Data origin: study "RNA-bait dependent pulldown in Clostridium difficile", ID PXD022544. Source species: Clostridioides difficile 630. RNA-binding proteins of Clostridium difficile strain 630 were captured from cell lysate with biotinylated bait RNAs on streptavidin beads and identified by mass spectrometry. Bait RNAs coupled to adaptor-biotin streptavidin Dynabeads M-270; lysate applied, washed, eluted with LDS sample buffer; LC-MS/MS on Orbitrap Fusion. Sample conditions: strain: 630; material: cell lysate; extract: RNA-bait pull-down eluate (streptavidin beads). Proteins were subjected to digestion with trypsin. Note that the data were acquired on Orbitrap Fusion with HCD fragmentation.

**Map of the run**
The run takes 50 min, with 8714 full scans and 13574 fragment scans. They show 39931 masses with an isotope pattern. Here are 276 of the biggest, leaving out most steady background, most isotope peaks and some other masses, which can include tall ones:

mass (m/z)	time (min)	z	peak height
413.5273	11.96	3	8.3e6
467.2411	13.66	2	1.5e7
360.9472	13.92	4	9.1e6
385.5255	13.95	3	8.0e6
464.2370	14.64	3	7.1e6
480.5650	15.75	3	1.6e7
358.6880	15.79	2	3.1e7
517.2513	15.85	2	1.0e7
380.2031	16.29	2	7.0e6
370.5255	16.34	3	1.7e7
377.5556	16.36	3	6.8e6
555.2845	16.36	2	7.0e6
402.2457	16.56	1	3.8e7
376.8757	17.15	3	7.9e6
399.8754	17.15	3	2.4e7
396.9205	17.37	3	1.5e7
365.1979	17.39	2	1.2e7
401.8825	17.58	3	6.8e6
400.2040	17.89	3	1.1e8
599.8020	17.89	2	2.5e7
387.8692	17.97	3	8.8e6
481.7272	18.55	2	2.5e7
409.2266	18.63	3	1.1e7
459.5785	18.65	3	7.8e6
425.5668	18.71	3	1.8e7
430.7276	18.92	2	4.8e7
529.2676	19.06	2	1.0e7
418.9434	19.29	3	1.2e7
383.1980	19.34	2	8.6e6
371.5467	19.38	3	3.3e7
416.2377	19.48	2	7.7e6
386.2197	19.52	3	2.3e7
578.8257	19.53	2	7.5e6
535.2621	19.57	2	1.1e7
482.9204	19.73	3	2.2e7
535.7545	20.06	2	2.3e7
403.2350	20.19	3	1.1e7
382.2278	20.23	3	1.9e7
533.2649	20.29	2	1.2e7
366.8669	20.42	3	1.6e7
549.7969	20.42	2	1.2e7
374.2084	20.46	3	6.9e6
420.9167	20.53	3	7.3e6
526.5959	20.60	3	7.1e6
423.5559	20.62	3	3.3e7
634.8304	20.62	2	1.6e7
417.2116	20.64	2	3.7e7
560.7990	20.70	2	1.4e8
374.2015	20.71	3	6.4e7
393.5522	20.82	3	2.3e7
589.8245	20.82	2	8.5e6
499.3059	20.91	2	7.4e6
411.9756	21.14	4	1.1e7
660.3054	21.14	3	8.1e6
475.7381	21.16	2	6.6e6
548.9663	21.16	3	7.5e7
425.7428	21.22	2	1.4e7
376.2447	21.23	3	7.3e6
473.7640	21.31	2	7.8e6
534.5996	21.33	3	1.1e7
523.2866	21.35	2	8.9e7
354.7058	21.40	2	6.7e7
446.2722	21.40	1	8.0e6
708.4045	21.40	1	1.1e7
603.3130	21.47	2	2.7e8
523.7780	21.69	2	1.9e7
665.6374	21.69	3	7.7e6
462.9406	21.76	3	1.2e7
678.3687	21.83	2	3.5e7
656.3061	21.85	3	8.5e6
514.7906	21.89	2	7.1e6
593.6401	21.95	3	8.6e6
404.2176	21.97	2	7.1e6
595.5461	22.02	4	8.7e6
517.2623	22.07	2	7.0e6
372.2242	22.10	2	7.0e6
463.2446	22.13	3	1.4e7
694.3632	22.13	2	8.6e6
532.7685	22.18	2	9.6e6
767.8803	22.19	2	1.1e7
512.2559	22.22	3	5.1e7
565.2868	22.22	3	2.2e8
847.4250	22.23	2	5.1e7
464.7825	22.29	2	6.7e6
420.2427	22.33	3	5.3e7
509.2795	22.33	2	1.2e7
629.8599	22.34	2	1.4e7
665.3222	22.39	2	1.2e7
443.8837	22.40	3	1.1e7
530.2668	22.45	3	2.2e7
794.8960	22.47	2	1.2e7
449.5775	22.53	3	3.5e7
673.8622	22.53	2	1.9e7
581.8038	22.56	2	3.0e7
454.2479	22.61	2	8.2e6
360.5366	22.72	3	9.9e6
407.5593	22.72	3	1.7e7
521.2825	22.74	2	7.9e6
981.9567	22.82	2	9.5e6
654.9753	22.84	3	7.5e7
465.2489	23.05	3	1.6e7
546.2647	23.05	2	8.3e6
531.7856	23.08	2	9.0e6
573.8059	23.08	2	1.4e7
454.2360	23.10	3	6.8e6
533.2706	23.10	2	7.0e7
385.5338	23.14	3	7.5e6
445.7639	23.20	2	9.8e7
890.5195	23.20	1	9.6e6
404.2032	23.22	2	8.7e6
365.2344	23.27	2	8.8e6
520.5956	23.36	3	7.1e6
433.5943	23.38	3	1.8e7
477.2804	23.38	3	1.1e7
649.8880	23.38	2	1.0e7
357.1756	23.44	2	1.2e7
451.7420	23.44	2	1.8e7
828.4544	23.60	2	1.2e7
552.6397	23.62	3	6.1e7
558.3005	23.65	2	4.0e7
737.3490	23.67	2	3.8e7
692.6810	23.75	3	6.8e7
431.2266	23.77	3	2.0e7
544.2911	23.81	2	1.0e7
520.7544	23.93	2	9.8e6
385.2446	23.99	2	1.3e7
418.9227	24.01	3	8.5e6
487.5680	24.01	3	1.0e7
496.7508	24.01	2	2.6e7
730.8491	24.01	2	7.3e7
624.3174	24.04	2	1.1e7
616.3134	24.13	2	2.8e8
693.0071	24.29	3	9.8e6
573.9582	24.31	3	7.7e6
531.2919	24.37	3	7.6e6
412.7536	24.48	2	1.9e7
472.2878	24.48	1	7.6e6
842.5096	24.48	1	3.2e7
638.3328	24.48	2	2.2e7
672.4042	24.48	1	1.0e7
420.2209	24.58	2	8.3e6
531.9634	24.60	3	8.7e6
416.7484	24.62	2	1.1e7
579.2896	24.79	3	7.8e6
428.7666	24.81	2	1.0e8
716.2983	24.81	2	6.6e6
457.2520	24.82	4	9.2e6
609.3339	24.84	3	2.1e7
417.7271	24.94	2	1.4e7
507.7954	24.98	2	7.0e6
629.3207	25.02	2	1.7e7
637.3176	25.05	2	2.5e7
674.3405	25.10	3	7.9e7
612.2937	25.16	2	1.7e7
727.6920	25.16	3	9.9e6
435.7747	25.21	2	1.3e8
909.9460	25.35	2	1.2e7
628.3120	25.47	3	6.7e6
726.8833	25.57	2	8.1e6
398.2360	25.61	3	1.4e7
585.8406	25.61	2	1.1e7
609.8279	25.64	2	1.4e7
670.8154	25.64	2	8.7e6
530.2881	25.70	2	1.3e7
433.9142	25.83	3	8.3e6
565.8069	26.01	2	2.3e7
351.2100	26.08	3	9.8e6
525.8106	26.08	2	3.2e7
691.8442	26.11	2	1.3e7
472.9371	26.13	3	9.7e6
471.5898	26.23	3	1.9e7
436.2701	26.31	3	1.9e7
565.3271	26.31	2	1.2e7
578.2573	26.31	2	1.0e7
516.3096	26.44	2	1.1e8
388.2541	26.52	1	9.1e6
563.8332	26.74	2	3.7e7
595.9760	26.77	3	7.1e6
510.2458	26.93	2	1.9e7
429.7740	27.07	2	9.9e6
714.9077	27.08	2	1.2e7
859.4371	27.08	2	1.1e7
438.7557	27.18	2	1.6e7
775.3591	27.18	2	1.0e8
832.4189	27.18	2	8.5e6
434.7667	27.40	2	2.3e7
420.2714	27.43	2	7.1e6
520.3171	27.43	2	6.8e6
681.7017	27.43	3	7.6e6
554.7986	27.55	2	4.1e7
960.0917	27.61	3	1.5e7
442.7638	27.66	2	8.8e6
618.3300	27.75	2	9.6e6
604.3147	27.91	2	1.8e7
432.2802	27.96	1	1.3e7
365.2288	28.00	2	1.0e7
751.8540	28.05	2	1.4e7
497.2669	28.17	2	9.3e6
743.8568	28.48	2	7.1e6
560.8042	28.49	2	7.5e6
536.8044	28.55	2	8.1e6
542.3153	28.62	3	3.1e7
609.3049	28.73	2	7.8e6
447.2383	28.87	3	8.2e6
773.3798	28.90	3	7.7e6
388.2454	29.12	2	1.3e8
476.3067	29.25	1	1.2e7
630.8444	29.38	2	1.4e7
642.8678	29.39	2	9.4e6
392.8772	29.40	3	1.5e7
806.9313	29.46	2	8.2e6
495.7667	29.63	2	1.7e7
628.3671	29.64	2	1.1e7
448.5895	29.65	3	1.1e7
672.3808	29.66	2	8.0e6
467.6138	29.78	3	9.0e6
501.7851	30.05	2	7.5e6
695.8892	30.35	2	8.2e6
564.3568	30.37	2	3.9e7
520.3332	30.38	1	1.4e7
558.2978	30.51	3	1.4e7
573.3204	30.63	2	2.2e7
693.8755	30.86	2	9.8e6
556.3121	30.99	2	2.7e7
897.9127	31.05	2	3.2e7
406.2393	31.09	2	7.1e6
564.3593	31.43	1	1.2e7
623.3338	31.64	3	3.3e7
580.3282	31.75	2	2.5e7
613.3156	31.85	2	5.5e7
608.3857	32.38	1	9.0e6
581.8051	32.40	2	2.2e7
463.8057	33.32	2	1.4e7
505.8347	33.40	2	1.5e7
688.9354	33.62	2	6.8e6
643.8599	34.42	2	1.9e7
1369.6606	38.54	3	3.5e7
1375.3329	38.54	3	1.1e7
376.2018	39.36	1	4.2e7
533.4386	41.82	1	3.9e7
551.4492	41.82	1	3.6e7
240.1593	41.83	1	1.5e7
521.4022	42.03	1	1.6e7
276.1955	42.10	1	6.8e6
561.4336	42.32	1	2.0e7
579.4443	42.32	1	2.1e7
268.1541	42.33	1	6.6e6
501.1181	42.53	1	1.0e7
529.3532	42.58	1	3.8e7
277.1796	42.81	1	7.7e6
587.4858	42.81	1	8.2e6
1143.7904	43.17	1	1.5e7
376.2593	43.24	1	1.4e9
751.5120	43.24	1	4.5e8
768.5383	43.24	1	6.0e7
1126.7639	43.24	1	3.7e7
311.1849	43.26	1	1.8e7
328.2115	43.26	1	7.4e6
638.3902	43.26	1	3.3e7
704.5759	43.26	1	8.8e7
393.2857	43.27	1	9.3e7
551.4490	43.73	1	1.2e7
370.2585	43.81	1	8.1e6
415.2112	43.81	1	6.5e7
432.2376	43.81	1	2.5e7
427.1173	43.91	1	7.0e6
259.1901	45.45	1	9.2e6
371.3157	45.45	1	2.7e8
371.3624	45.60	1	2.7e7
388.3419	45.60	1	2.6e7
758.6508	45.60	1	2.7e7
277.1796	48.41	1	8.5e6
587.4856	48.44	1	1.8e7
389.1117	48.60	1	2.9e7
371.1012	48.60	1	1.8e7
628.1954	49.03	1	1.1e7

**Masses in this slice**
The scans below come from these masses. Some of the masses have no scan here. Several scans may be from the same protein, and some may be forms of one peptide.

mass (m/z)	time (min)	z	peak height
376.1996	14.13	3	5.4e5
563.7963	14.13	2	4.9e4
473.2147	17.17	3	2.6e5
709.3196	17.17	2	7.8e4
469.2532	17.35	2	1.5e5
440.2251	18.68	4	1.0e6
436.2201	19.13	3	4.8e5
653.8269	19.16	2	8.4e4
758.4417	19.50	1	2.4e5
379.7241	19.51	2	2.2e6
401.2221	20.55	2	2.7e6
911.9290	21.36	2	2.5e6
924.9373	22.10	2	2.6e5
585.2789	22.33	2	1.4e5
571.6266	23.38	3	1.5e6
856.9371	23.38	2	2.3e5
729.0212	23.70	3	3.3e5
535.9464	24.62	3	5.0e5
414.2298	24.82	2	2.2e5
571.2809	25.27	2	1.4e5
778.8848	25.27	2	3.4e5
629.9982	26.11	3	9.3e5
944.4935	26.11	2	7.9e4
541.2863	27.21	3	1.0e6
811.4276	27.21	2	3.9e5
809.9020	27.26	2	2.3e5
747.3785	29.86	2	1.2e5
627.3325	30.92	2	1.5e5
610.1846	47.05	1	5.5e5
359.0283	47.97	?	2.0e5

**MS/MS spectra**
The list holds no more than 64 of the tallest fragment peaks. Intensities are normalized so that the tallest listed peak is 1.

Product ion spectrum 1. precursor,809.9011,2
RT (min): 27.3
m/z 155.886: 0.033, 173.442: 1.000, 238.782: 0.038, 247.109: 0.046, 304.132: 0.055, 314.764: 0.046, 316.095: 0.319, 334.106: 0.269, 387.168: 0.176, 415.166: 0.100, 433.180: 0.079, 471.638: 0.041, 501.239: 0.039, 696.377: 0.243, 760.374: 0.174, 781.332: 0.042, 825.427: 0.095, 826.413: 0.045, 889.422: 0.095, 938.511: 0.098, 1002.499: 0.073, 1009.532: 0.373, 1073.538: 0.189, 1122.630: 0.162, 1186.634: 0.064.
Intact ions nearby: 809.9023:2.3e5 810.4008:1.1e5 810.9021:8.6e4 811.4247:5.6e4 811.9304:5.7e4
Ranking:
1. EGM[Oxidation]VIAIEPM[Oxidation]VNAGR [fairly confident, 90%]
Labelled peaks: {"304.132": "internal-GM[Oxidation]V", "316.095": "b3-H2O", "334.106": "b3", "415.166": "b4-H2O", "433.180": "b4", "696.377": "y7-CH4SO", "760.374": "y7", "889.422": "y8", "1002.499": "y9", "1073.538": "y10", "1122.630": "y11-CH4SO", "1186.634": "y11"}

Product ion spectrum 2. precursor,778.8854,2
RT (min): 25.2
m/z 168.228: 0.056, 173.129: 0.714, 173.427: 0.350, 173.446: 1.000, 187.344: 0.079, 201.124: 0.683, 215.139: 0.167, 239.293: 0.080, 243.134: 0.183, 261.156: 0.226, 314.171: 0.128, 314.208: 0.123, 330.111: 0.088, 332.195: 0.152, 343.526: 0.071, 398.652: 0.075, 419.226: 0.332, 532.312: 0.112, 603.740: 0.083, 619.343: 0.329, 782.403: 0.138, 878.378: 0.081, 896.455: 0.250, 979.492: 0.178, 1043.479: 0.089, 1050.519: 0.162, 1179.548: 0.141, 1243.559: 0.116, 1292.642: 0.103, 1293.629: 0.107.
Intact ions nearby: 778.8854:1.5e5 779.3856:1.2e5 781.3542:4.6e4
Ranking:
1. TVIEAM[Oxidation]NYSLSAGGK [confident, 99%]
Labelled peaks: {"173.129": "a2", "201.124": "b2", "215.139": "internal-IE-CO", "243.134": "internal-IE", "261.156": "y3", "314.171": "internal-IEA", "314.208": "b3", "332.195": "y4", "419.226": "y5", "532.312": "y6", "619.343": "y7", "782.403": "y8", "896.455": "y9", "979.492": "y10-CH4SO", "1043.479": "y10", "1050.519": "y11-CH4SO", "1243.559": "y12"}

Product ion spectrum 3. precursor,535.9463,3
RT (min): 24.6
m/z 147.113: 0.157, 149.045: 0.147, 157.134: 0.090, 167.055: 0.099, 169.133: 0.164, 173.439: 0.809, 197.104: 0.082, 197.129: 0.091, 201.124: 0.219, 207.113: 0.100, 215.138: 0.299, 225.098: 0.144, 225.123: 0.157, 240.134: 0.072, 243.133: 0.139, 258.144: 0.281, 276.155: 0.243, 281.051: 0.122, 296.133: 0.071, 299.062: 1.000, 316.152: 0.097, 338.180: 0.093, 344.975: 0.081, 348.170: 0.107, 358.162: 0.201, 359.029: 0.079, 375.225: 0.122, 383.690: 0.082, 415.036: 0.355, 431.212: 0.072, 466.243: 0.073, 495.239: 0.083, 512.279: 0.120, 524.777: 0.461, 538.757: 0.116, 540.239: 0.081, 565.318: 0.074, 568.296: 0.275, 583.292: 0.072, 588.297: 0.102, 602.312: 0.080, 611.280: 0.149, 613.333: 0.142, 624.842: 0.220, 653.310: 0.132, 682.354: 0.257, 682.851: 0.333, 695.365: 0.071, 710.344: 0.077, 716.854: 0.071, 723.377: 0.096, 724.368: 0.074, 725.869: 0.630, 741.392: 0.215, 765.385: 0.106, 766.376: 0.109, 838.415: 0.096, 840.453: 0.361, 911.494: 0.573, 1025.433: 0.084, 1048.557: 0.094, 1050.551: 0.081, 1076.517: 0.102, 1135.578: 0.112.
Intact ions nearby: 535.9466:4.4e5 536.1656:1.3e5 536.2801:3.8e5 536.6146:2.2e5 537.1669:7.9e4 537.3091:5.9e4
Ranking:
1. [Acetyl]-LSDISHAVQTHVEK [fairly confident, 85%]
Labelled peaks: {"147.113": "y1", "197.104": "internal-SH-CO", "201.124": "internal-IS", "215.138": "a2", "225.098": "internal-SH", "225.123": "b2-H2O", "243.133": "b2", "258.144": "y2-H2O", "276.155": "y2", "296.133": "internal-SHA", "316.152": "internal-SDI", "338.180": "internal-ISH", "348.170": "b6^2", "358.162": "b3", "375.225": "y3", "383.690": "b7^2", "466.243": "internal-VQTH", "512.279": "y4", "524.777": "y9^2", "568.296": "y10^2", "613.333": "y5", "624.842": "y11^2", "682.354": "y12^2", "682.851": "y12^2 13C", "716.854": "y13-H2O^2", "723.377": "y6-H2O", "724.368": "y6-NH3", "725.869": "y13^2", "741.392": "y6", "766.376": "b7", "840.453": "y7", "911.494": "y8", "1048.557": "y9", "1076.517": "b10-H2O", "1135.578": "y10"}

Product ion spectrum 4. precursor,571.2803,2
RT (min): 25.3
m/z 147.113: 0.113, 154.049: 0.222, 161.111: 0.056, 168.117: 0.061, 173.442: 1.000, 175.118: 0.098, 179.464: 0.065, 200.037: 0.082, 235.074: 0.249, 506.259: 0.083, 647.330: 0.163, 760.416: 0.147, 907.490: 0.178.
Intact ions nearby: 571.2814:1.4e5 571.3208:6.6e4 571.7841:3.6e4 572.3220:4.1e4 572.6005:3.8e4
Ranking:
1. SM[Oxidation]FLANDSIK [fairly confident, 90%]
Labelled peaks: {"147.113": "y1", "235.074": "b2", "647.330": "y6", "760.416": "y7", "907.490": "y8"}

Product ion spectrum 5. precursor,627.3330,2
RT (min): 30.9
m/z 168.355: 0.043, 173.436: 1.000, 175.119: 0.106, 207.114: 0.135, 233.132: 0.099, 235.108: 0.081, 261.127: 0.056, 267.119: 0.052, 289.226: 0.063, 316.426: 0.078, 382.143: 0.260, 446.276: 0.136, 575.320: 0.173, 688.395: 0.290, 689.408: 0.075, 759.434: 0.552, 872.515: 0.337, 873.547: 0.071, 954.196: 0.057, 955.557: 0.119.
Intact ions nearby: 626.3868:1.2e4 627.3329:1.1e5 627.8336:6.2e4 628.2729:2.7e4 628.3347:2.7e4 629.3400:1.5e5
Ranking:
1. AYM[Oxidation]IALESLAR [confident, 99%]
Labelled peaks: {"175.119": "y1", "207.114": "a2", "233.132": "internal-M[Oxidation]I-CO", "235.108": "b2", "261.127": "internal-M[Oxidation]I", "382.143": "b3", "446.276": "y4", "575.320": "y5", "688.395": "y6", "759.434": "y7", "872.515": "y8", "955.557": "y9-CH4SO"}

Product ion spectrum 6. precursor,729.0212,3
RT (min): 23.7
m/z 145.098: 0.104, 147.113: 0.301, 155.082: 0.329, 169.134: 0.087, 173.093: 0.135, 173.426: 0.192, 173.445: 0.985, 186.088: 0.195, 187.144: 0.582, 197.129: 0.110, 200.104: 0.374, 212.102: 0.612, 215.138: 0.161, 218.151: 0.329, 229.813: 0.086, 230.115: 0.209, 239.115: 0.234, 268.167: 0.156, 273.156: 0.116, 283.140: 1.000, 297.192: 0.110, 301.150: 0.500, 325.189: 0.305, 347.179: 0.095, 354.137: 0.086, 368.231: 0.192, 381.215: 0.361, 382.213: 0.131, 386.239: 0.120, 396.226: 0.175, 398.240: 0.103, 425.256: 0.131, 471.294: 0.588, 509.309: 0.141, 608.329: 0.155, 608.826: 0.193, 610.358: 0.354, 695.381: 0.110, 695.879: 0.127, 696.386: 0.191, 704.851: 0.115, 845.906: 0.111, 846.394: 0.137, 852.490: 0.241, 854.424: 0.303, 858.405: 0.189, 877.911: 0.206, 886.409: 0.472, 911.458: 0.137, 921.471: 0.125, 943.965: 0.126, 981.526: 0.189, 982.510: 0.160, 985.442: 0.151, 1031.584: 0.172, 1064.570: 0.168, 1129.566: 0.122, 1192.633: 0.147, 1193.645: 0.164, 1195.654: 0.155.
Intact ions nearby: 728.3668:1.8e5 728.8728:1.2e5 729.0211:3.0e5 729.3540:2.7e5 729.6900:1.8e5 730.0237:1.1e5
Ranking:
1. AGATIGGANSEQM[Oxidation]EEITKYAK [confident, 99%]
Labelled peaks: {"147.113": "y1", "186.088": "internal-GGA", "200.104": "b3", "212.102": "internal-GAT-H2O", "218.151": "y2", "230.115": "internal-GAT", "273.156": "a4", "283.140": "b4-H2O", "301.150": "b4", "381.215": "y3", "396.226": "b5-H2O", "509.309": "y4", "610.358": "y5", "852.490": "y7", "877.911": "y16-NH3^2", "886.409": "y16^2", "981.526": "y8", "1064.570": "y9-CH4SO"}

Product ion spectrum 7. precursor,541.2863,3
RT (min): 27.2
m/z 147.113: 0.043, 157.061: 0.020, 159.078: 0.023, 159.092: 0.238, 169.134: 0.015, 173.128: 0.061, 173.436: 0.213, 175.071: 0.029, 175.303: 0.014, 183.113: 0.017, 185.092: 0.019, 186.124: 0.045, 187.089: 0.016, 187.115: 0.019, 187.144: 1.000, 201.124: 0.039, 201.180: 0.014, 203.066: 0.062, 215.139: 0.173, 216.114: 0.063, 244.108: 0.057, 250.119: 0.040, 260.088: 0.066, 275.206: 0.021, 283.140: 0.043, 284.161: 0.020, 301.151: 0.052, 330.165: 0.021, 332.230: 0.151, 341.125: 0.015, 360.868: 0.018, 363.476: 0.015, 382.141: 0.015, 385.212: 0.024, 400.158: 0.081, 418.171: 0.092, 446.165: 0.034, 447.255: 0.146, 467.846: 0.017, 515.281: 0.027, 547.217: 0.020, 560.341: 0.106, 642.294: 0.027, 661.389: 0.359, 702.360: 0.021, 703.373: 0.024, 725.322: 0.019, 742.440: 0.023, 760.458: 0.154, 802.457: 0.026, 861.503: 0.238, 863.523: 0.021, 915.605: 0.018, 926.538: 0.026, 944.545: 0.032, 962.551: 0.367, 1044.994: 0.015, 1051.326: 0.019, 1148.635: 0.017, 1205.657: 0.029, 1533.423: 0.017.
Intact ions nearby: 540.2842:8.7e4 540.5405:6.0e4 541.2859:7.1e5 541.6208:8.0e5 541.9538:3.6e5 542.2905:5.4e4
Ranking:
1. TLSDGWTTVTIDGKK [confident, 99%]
Labelled peaks: {"147.113": "y1", "159.092": "immonium W", "173.128": "internal-LS-CO", "175.071": "internal-SD-CO", "183.113": "internal-LS-H2O", "186.124": "internal-GK", "187.144": "a2", "201.124": "internal-LS", "203.066": "internal-SD", "215.139": "b2", "216.114": "internal-GW-CO", "244.108": "internal-GW", "260.088": "internal-SDG", "275.206": "y2", "284.161": "b3-H2O", "301.151": "internal-DGK", "330.165": "internal-TID", "332.230": "y3", "446.165": "internal-SDGW", "447.255": "y4", "560.341": "y5", "642.294": "b6-H2O", "661.389": "y6", "742.440": "y7-H2O", "760.458": "y7", "861.503": "y8", "944.545": "y9-H2O", "962.551": "y9", "1148.635": "y10", "1205.657": "y11"}

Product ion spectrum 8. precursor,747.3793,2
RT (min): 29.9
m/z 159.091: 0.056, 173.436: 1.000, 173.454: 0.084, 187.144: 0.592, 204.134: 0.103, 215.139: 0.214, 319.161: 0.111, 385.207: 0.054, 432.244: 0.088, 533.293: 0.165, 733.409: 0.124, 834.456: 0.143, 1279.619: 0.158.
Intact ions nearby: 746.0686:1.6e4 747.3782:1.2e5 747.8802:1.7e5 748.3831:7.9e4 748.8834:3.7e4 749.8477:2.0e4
Relative to scan 7, the neutral mass is about 128.09 Da lighter. The peaks in common include scan 7's b2. Moved by the same mass: that scan's y3 to 204.134 (y2 here), y4 to 319.161 (y3 here), y5 to 432.244 (y4 here), y6 to 533.293 (y5 here), y8 to 733.409 (y7 here).
Ranking:
1. TLSDGWTTVTIDGK [confident, 99%]
Labelled peaks: {"159.091": "immonium W", "187.144": "a2", "204.134": "y2", "215.139": "b2", "319.161": "y3", "432.244": "y4", "533.293": "y5", "733.409": "y7", "834.456": "y8", "1279.619": "y12"}

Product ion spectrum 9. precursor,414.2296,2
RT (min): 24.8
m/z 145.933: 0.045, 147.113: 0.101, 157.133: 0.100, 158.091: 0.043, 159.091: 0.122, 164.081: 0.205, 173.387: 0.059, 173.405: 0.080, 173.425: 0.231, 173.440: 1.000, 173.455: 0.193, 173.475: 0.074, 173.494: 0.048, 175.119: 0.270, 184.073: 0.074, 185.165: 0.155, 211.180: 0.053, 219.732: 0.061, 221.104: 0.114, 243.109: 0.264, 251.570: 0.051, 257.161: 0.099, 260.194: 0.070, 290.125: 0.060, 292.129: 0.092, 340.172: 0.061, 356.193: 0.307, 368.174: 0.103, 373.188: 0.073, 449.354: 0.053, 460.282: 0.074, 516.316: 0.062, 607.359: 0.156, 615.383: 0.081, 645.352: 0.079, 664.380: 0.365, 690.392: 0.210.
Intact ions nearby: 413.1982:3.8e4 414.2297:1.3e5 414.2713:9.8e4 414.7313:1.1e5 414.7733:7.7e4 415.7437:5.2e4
Ranking:
1. [Delta:H(2)C(2)]-HGFSVVR [fairly confident, 85%]
Labelled peaks: {"158.091": "y1-NH3", "164.081": "b1", "175.119": "y1", "221.104": "b2", "257.161": "y2-NH3", "292.129": "internal-GFS", "368.174": "b3", "607.359": "y5", "664.380": "y6"}

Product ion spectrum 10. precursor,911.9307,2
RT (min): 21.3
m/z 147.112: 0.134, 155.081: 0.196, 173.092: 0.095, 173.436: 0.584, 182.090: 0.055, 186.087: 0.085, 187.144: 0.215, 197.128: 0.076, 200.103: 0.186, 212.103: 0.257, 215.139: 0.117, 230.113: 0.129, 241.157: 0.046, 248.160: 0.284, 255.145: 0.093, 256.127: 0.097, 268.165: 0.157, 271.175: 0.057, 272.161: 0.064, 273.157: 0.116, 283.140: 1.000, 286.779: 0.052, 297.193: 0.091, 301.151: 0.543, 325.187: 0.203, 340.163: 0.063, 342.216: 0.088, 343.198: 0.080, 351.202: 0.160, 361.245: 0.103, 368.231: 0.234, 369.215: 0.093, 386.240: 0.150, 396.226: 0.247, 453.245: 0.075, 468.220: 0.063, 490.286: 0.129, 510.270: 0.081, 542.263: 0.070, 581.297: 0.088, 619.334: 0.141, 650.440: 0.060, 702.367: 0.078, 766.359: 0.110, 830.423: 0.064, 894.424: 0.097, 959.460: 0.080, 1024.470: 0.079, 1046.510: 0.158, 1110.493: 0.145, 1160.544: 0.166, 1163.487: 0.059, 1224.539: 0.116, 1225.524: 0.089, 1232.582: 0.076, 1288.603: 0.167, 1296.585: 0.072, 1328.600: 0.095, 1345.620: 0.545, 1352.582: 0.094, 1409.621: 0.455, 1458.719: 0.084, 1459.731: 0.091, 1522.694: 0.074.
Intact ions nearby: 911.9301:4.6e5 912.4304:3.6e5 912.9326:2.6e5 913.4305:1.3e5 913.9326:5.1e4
Against scan 6, the neutral mass is about 362.19 Da lighter. The peaks in common include scan 6's b3, b4 and y1. Shifted by that mass: that scan's y5 to 248.160 (y2 here), y7 to 490.286 (y4 here), y8 to 619.334 (y5 here).
Ranking:
1. AGATIGGANSEQM[Oxidation]EEITK [confident, 99%]
Labelled peaks: {"147.112": "y1", "155.081": "internal-AT-H2O", "173.092": "internal-AT", "182.090": "b3-H2O", "186.087": "internal-AN", "187.144": "internal-TI-CO", "197.128": "internal-TI-H2O", "200.103": "b3", "212.103": "internal-GAT-H2O", "215.139": "internal-TI", "230.113": "internal-GAT", "248.160": "y2", "272.161": "internal-TIG", "273.157": "a4", "283.140": "b4-H2O", "301.151": "b4", "343.198": "internal-GATI", "361.245": "y3", "396.226": "b5-H2O", "453.245": "b6-H2O", "490.286": "y4", "510.270": "b7-H2O", "581.297": "b8-H2O", "619.334": "y5", "702.367": "y6-CH4SO", "766.359": "y6", "830.423": "y7-CH4SO", "894.424": "y7", "959.460": "y8-CH4SO", "1110.493": "y9", "1160.544": "y10-CH4SO", "1224.539": "y10", "1288.603": "y12-CH4SO", "1345.620": "y13-CH4SO", "1352.582": "y12", "1409.621": "y13", "1522.694": "y14"}

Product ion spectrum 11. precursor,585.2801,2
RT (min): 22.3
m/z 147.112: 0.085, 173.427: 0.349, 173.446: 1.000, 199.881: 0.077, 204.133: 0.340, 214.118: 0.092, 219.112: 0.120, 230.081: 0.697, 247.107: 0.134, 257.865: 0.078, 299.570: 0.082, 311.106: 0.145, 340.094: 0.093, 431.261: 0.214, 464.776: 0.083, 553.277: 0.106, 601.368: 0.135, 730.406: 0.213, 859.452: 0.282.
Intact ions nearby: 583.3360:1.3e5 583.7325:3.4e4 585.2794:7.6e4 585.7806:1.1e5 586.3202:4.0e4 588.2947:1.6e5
Ranking:
1. YM[Oxidation]EEAVNIGK [confident, 99%]
Labelled peaks: {"147.112": "y1", "204.133": "y2", "247.107": "b2-CH4SO", "311.106": "b2", "431.261": "y4", "553.277": "precursor-CH4SO^2", "601.368": "y6", "730.406": "y7", "859.452": "y8"}

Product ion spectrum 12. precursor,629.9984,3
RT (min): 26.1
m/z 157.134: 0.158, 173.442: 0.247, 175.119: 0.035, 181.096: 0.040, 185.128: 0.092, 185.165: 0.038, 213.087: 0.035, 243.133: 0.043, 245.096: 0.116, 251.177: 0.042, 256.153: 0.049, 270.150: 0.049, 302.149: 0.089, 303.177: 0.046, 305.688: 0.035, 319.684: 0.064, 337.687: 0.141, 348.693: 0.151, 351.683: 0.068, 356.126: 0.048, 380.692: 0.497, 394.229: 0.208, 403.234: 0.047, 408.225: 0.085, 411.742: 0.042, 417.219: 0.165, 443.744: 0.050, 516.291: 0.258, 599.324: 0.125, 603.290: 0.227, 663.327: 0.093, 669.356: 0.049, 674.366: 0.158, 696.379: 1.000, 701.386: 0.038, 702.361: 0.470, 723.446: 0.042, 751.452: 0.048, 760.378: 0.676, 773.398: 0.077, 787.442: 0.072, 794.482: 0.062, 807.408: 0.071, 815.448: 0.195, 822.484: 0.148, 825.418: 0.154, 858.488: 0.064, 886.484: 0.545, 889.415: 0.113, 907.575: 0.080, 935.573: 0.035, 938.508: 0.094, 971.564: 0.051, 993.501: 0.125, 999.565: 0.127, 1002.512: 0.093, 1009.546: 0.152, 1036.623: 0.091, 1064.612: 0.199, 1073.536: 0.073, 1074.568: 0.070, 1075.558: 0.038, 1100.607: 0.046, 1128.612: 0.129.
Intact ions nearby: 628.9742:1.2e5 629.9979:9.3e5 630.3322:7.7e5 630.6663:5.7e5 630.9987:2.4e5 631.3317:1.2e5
Against scan 1, the neutral mass is about 269.19 Da heavier. Shared peaks include that scan's y7, y8, y9 and y10. Moved by the same mass: that scan's b3 to 603.290 (b5 here), b4 to 702.361 (b6 here).
Ranking:
1. LREGM[Oxidation]VIAIEPM[Oxidation]VNAGR [confident, 99%]
Labelled peaks: {"157.134": "internal-IA-CO", "175.119": "y1", "185.128": "internal-IA", "243.133": "internal-IE", "245.096": "internal-PM[Oxidation]", "302.149": "b5^2", "303.177": "y3", "348.693": "y7-CH4SO^2", "351.683": "b6^2", "380.692": "y7^2", "408.225": "b7^2", "417.219": "y4", "443.744": "b8^2", "516.291": "y5", "599.324": "y6-CH4SO", "603.290": "b5", "663.327": "y6", "674.366": "a6", "696.379": "y7-CH4SO", "702.361": "b6", "760.378": "y7", "815.448": "b7", "822.484": "b8-CH4SO", "825.418": "y8-CH4SO", "858.488": "a8", "886.484": "b8", "889.415": "y8", "935.573": "b9-CH4SO", "938.508": "y9-CH4SO", "971.564": "a9", "999.565": "b9", "1002.512": "y9", "1009.546": "y10-CH4SO", "1064.612": "b10-CH4SO", "1073.536": "y10", "1100.607": "a10", "1128.612": "b10"}

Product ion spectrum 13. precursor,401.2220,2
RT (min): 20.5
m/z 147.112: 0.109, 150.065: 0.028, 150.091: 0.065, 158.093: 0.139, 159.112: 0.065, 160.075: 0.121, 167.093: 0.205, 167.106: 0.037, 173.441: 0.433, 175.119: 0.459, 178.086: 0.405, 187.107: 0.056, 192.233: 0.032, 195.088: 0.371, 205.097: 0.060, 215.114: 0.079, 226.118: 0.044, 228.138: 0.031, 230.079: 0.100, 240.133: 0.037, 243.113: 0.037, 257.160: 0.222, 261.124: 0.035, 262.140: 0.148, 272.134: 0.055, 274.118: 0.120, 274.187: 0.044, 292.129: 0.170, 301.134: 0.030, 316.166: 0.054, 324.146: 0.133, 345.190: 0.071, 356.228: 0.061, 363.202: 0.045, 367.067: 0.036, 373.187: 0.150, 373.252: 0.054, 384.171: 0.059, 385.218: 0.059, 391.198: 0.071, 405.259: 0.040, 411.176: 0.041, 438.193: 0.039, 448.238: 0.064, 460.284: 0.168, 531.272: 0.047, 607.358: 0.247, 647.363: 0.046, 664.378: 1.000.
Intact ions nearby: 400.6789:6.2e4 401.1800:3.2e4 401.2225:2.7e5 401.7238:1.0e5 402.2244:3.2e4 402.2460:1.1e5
Against scan 9, this peptide measures about 26.02 Da lighter. Recurring here: that scan's y1, y5 and y6. Shifted by that mass: that scan's b2 to 195.088.
Ranking:
1. HGFSVVR [confident, 99%]
Labelled peaks: {"158.093": "y1-NH3", "159.112": "internal-SV-CO", "167.093": "a2", "175.119": "y1", "187.107": "internal-SV", "195.088": "b2", "205.097": "internal-GF", "257.160": "y2-NH3", "274.118": "internal-GFS-H2O", "274.187": "y2", "292.129": "internal-GFS", "324.146": "b3-H2O", "356.228": "y3-NH3", "373.252": "y3", "391.198": "internal-GFSV", "411.176": "b4-H2O", "460.284": "y4", "607.358": "y5", "664.378": "y6"}

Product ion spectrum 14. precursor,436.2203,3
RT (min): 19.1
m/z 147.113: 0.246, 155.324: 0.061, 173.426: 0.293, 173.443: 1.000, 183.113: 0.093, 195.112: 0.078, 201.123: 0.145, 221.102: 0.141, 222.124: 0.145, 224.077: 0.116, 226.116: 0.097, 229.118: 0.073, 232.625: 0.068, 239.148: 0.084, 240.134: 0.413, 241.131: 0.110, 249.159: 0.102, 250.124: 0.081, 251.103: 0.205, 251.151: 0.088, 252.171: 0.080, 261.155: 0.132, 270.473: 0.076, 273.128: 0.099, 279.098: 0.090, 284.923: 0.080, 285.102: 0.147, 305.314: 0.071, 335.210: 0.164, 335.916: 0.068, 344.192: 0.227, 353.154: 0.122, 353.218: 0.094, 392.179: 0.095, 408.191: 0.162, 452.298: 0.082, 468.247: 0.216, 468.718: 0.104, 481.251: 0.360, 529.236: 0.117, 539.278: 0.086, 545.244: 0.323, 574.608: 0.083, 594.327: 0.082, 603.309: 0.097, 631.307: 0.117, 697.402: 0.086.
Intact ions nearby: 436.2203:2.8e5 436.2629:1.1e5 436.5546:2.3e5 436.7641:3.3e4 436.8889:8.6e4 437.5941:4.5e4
Ranking:
1. EKLDYIHM[Oxidation]NK [confident, 99%]
Labelled peaks: {"147.113": "y1", "240.134": "b2-H2O", "241.131": "y4-CH4SO^2", "261.155": "y2", "273.128": "y4^2", "344.192": "y3-CH4SO", "353.218": "b3-H2O", "392.179": "internal-LDY", "408.191": "y3", "468.247": "b4-H2O", "468.718": "y7^2", "481.251": "y4-CH4SO", "529.236": "internal-DYIH", "545.244": "y4", "631.307": "b5-H2O"}

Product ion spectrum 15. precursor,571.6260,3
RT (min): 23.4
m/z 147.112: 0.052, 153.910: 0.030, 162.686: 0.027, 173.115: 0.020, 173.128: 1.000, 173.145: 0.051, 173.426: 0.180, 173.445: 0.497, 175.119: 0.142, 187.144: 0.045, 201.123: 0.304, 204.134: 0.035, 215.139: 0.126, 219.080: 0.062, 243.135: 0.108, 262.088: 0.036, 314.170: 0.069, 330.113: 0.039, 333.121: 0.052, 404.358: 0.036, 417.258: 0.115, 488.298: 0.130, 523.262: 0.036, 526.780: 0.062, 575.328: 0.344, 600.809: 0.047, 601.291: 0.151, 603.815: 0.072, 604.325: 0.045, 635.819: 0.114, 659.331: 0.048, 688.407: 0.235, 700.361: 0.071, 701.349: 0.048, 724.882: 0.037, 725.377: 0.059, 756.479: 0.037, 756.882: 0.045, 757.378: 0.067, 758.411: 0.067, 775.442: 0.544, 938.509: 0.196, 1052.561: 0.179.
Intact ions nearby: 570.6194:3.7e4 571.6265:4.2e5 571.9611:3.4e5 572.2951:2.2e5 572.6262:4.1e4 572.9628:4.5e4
Relative to scan 2, the neutral mass is about 156.10 Da heavier. The peaks in common include scan 2's b2. Shifted by that mass: scan 2's y3 to 417.258 (y4 here), y4 to 488.298 (y5 here), y5 to 575.328 (y6 here), y6 to 688.407 (y7 here), y7 to 775.442 (y8 here).
Ranking:
1. TVIEAM[Oxidation]NYSLSAGGKR [confident, 99%]
Labelled peaks: {"173.128": "a2", "175.119": "y1", "201.123": "b2", "215.139": "internal-IE-CO", "219.080": "internal-AM[Oxidation]", "243.135": "internal-IE", "262.088": "internal-M[Oxidation]N", "314.170": "internal-IEA", "417.258": "y4", "488.298": "y5", "526.780": "y10^2", "575.328": "y6", "603.815": "y12-CH4SO^2", "635.819": "y12^2", "688.407": "y7", "724.882": "y14-CH4SO^2", "725.377": "y14-CH4SO^2 13C", "756.882": "y14^2", "757.378": "y14^2 13C", "758.411": "y8-NH3", "775.442": "y8", "938.509": "y9", "1052.561": "y10"}

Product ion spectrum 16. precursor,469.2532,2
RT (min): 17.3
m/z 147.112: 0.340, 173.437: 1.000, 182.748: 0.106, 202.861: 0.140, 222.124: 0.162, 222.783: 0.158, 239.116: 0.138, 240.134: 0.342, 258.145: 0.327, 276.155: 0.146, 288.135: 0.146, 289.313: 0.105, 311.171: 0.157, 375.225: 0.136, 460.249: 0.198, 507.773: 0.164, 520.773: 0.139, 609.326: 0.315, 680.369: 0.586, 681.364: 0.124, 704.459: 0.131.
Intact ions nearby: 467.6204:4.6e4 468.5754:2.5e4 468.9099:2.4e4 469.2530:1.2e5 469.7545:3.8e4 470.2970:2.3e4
Ranking:
1. EKASFVEK [confident, 99%]
Labelled peaks: {"147.112": "y1", "240.134": "b2-H2O", "258.145": "b2", "276.155": "y2", "311.171": "b3-H2O", "375.225": "y3", "460.249": "precursor-H2O^2", "609.326": "y5", "680.369": "y6"}

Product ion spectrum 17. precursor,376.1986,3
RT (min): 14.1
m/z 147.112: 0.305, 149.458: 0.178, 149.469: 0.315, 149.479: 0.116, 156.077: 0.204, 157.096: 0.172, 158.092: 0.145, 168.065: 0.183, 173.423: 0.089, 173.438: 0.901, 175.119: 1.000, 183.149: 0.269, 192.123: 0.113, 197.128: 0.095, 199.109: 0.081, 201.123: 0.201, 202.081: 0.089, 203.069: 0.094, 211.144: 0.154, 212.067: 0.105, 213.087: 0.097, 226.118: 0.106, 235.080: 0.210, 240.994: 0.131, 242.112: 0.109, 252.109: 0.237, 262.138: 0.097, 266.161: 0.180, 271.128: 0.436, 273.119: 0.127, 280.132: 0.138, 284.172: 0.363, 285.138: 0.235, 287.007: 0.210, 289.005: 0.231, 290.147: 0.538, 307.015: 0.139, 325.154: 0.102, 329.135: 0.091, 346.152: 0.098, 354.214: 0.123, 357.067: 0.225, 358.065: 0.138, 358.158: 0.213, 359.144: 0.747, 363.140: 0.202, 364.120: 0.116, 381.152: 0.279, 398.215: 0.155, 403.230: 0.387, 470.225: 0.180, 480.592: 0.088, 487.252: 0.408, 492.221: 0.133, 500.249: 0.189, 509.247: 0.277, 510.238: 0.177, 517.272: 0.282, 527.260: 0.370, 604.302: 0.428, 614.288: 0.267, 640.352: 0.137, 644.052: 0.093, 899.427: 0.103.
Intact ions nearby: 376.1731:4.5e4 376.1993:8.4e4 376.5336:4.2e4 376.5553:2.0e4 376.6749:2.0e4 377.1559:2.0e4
Ranking:
1. KVGSDIENHK [fairly confident, 90%]
Labelled peaks: {"147.112": "y1", "211.144": "b2-NH3", "266.161": "y2-H2O", "284.172": "y2", "354.214": "b4-H2O", "398.215": "y3", "470.225": "b5-NH3", "487.252": "b5", "509.247": "y4-H2O", "510.238": "y4-NH3", "527.260": "y4", "640.352": "y5", "899.427": "y8"}

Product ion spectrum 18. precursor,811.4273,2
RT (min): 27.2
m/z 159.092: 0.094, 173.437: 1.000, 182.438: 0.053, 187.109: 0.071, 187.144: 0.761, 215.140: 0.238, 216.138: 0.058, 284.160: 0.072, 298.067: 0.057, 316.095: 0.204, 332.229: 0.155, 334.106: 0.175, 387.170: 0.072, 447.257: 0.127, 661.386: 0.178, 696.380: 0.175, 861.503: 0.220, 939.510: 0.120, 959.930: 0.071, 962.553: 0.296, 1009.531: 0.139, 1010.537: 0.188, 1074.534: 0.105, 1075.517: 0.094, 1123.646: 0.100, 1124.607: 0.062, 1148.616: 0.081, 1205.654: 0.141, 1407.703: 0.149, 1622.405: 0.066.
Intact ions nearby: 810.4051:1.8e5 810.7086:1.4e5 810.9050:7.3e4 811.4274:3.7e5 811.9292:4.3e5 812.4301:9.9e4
Same neutral mass as scan 7, at another charge and at about the same time. The peaks in common include that scan's b2, y3, y4, y6, y8, y9, y10 and y11.
Ranking:
1. TLSDGWTTVTIDGKK [confident, 99%]
Labelled peaks: {"159.092": "immonium W", "187.144": "a2", "215.140": "b2", "284.160": "b3-H2O", "332.229": "y3", "447.257": "y4", "661.386": "y6", "861.503": "y8", "962.553": "y9", "1148.616": "y10", "1205.654": "y11", "1407.703": "y13"}

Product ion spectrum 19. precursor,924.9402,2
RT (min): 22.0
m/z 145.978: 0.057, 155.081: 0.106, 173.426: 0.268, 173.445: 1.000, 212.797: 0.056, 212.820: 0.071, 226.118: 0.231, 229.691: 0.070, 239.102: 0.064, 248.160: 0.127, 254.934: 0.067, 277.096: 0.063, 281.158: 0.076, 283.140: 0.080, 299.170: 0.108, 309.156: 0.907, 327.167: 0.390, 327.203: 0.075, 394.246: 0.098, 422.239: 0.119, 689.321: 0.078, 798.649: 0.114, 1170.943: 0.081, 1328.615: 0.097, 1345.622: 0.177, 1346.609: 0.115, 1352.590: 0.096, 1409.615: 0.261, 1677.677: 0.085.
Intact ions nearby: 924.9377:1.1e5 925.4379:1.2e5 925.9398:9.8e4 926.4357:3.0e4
Ranking:
1. [Delta:H(2)C(2)]-AGATIGGANSEQM[Oxidation]EEITK [tentative, 40%]
Labelled peaks: {"155.081": "b2", "226.118": "b3", "248.160": "y2", "299.170": "a4", "309.156": "b4-H2O", "327.167": "b4", "422.239": "b5-H2O", "1345.622": "y13-CH4SO", "1352.590": "y12", "1409.615": "y13"}

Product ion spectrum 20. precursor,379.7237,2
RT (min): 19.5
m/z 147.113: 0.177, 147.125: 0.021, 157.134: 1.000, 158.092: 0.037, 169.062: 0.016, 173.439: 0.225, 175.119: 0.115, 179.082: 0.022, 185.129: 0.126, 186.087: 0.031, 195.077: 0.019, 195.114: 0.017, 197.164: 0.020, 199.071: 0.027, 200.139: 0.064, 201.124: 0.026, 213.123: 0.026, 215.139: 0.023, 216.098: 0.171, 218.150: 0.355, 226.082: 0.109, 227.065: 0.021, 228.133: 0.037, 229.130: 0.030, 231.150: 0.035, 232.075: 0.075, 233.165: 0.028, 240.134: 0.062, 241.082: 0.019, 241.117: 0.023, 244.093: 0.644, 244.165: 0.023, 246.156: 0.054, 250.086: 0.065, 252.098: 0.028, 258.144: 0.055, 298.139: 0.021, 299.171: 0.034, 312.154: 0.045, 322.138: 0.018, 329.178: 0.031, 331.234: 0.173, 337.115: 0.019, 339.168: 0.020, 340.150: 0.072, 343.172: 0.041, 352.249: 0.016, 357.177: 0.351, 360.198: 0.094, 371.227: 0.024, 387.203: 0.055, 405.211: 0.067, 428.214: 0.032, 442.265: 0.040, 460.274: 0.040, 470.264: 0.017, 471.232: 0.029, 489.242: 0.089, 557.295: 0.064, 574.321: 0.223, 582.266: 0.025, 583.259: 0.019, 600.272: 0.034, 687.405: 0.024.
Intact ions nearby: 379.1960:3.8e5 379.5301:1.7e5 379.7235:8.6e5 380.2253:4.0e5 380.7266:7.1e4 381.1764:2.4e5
Ranking:
1. AINEIAK [confident, 99%]
Labelled peaks: {"147.113": "y1", "157.134": "a2", "185.129": "b2", "200.139": "y2-H2O", "201.124": "y2-NH3", "216.098": "internal-NE-CO", "218.150": "y2", "226.082": "internal-NE-H2O", "228.133": "internal-IN", "244.093": "internal-NE", "299.171": "b3", "331.234": "y3", "339.168": "internal-INE-H2O", "357.177": "internal-INE", "428.214": "b4", "442.265": "y4-H2O", "460.274": "y4", "470.264": "internal-INEI", "557.295": "y5-NH3", "574.321": "y5", "687.405": "y6"}

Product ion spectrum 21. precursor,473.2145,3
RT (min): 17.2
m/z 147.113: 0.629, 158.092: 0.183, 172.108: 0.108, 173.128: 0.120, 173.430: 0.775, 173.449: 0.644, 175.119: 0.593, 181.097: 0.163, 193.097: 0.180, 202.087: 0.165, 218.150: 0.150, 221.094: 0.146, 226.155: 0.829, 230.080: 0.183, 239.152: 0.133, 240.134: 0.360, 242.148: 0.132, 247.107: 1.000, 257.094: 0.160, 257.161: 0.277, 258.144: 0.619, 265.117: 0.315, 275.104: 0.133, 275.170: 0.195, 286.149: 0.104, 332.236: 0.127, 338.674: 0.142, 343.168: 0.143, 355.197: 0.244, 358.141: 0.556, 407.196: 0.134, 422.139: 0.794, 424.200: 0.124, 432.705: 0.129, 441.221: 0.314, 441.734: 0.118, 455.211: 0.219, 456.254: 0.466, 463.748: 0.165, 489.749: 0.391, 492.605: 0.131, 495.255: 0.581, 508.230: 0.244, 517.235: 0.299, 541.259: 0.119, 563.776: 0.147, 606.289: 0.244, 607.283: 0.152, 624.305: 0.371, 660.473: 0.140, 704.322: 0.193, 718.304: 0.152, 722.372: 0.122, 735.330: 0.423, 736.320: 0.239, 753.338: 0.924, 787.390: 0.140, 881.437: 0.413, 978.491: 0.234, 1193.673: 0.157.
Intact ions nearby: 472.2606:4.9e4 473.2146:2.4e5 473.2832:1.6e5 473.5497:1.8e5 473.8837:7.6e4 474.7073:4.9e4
Ranking:
1. EYM[Oxidation]PKEEGYQK [confident, 99%]
Labelled peaks: {"147.113": "y1", "257.161": "y2-H2O", "258.144": "y2-NH3", "265.117": "a2", "275.104": "b2-H2O", "275.170": "y2", "355.197": "internal-PKE", "422.139": "b3-H2O", "432.705": "y7-NH3^2", "441.221": "y7^2", "489.749": "y8^2", "495.255": "y4", "541.259": "internal-PKEEG", "606.289": "y5-H2O", "624.305": "y5", "704.322": "internal-PKEEGY", "735.330": "y6-H2O", "736.320": "y6-NH3", "753.338": "y6", "881.437": "y7", "978.491": "y8"}

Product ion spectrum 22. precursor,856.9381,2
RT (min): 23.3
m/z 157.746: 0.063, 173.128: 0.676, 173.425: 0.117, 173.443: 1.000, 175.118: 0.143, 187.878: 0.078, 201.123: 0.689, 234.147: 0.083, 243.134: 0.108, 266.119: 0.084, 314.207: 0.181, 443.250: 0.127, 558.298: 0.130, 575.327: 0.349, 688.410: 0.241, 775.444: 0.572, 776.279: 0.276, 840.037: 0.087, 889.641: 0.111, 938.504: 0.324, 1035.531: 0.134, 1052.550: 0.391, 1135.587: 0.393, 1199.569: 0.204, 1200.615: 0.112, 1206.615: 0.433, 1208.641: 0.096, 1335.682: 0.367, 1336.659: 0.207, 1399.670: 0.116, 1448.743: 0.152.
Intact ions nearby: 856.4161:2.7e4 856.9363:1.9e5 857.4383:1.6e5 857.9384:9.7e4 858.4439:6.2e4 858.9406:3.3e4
Same neutral mass as scan 15, at another charge and at about the same time. The peaks in common include scan 15's b2, y1, y6, y7, y8, y9 and y10.
Ranking:
1. TVIEAM[Oxidation]NYSLSAGGKR [confident, 99%]
Labelled peaks: {"173.128": "a2", "175.118": "y1", "201.123": "b2", "243.134": "internal-IE", "314.207": "b3", "443.250": "b4", "558.298": "y6-NH3", "575.327": "y6", "688.410": "y7", "775.444": "y8", "938.504": "y9", "1035.531": "y10-NH3", "1052.550": "y10", "1135.587": "y11-CH4SO", "1199.569": "y11", "1206.615": "y12-CH4SO", "1399.670": "y13", "1448.743": "y14-CH4SO"}

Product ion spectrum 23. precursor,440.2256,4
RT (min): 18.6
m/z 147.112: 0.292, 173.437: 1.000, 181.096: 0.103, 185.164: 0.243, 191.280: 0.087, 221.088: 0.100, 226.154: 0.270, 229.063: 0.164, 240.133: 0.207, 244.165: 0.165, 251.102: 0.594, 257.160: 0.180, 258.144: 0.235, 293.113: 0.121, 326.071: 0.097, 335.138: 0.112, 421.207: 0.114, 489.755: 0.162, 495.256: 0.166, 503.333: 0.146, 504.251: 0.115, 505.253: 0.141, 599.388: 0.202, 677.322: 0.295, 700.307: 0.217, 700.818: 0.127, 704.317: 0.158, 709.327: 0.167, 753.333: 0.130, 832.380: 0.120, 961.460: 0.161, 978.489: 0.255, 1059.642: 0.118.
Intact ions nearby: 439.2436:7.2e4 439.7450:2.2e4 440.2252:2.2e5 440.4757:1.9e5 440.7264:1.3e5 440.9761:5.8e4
Against scan 21, this peptide measures about 340.25 Da heavier. Shared peaks include scan 21's y1, y4, y6, y8 and y8^2.
Ranking:
1. VLKEYM[Oxidation]PKEEGYQK [fairly confident, 85%]
Labelled peaks: {"147.112": "y1", "185.164": "a2", "257.160": "y2-H2O", "258.144": "y2-NH3", "421.207": "y3-NH3", "489.755": "y8^2", "495.256": "y4", "677.322": "y11-CH4SO^2", "700.307": "y11-H2O^2", "700.818": "y11-NH3^2", "709.327": "y11^2", "753.333": "y6", "961.460": "y8-NH3", "978.489": "y8"}

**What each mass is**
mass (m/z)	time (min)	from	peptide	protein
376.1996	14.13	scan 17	KVGSDIENHK	ispA
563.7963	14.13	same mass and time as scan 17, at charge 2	KVGSDIENHK	ispA
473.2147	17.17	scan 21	EYM[Oxidation]PKEEGYQK	ispA
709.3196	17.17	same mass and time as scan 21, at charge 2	EYM[Oxidation]PKEEGYQK	ispA
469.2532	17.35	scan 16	EKASFVEK	ispA
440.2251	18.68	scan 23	VLKEYM[Oxidation]PKEEGYQK	ispA
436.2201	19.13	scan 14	EKLDYIHM[Oxidation]NK	ispA
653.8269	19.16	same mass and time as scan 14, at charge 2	EKLDYIHM[Oxidation]NK	ispA
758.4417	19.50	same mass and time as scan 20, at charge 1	AINEIAK	ispA
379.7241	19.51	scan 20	AINEIAK	ispA
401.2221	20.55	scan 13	HGFSVVR	map1
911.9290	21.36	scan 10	AGATIGGANSEQM[Oxidation]EEITK	ispA
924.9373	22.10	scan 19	[Delta:H(2)C(2)]-AGATIGGANSEQM[Oxidation]EEITK (only a guess)	ispA, if the peptide is right
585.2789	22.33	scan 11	YM[Oxidation]EEAVNIGK	DUF6398 domain-containing protein (Q185D3)
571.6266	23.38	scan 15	TVIEAM[Oxidation]NYSLSAGGKR	ispA
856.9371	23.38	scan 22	TVIEAM[Oxidation]NYSLSAGGKR	ispA
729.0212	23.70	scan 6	AGATIGGANSEQM[Oxidation]EEITKYAK	ispA
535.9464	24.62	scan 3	[Acetyl]-LSDISHAVQTHVEK	map1
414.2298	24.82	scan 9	[Delta:H(2)C(2)]-HGFSVVR	map1
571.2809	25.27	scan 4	SM[Oxidation]FLANDSIK	DUF6398 domain-containing protein (Q185D3)
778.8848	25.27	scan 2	TVIEAM[Oxidation]NYSLSAGGK	ispA
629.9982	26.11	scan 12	LREGM[Oxidation]VIAIEPM[Oxidation]VNAGR	map1
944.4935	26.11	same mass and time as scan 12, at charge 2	LREGM[Oxidation]VIAIEPM[Oxidation]VNAGR	map1
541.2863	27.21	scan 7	TLSDGWTTVTIDGKK	map1
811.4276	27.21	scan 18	TLSDGWTTVTIDGKK	map1
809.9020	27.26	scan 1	EGM[Oxidation]VIAIEPM[Oxidation]VNAGR	map1
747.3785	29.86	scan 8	TLSDGWTTVTIDGK	map1
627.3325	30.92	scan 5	AYM[Oxidation]IALESLAR	DUF6398 domain-containing protein (Q185D3)
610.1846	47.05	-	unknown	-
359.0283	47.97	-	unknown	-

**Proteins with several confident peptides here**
- Scans 1, 3, 7, 8, 9, 12, 13 and 18: 6 peptides of Methionine aminopeptidase (map1, Q18CI4). These scans cover residues 143-163, 192-208 and 213-227 of its 248 residues.
- Scans 2, 6, 10, 14, 15, 16, 17, 20, 21, 22 and 23: 10 peptides of Farnesyl diphosphate synthase (ispA, Q18B64). These scans cover residues 9-46, 141-147, 172-181, 192-212 and 237-246 of its 295 residues. Scan 19 may belong here too.
- Scans 4, 5 and 11: 3 peptides of DUF6398 domain-containing protein (CD630_22580, Q185D3). These scans cover residues 160-169, 189-199 and 273-282 of its 344 residues.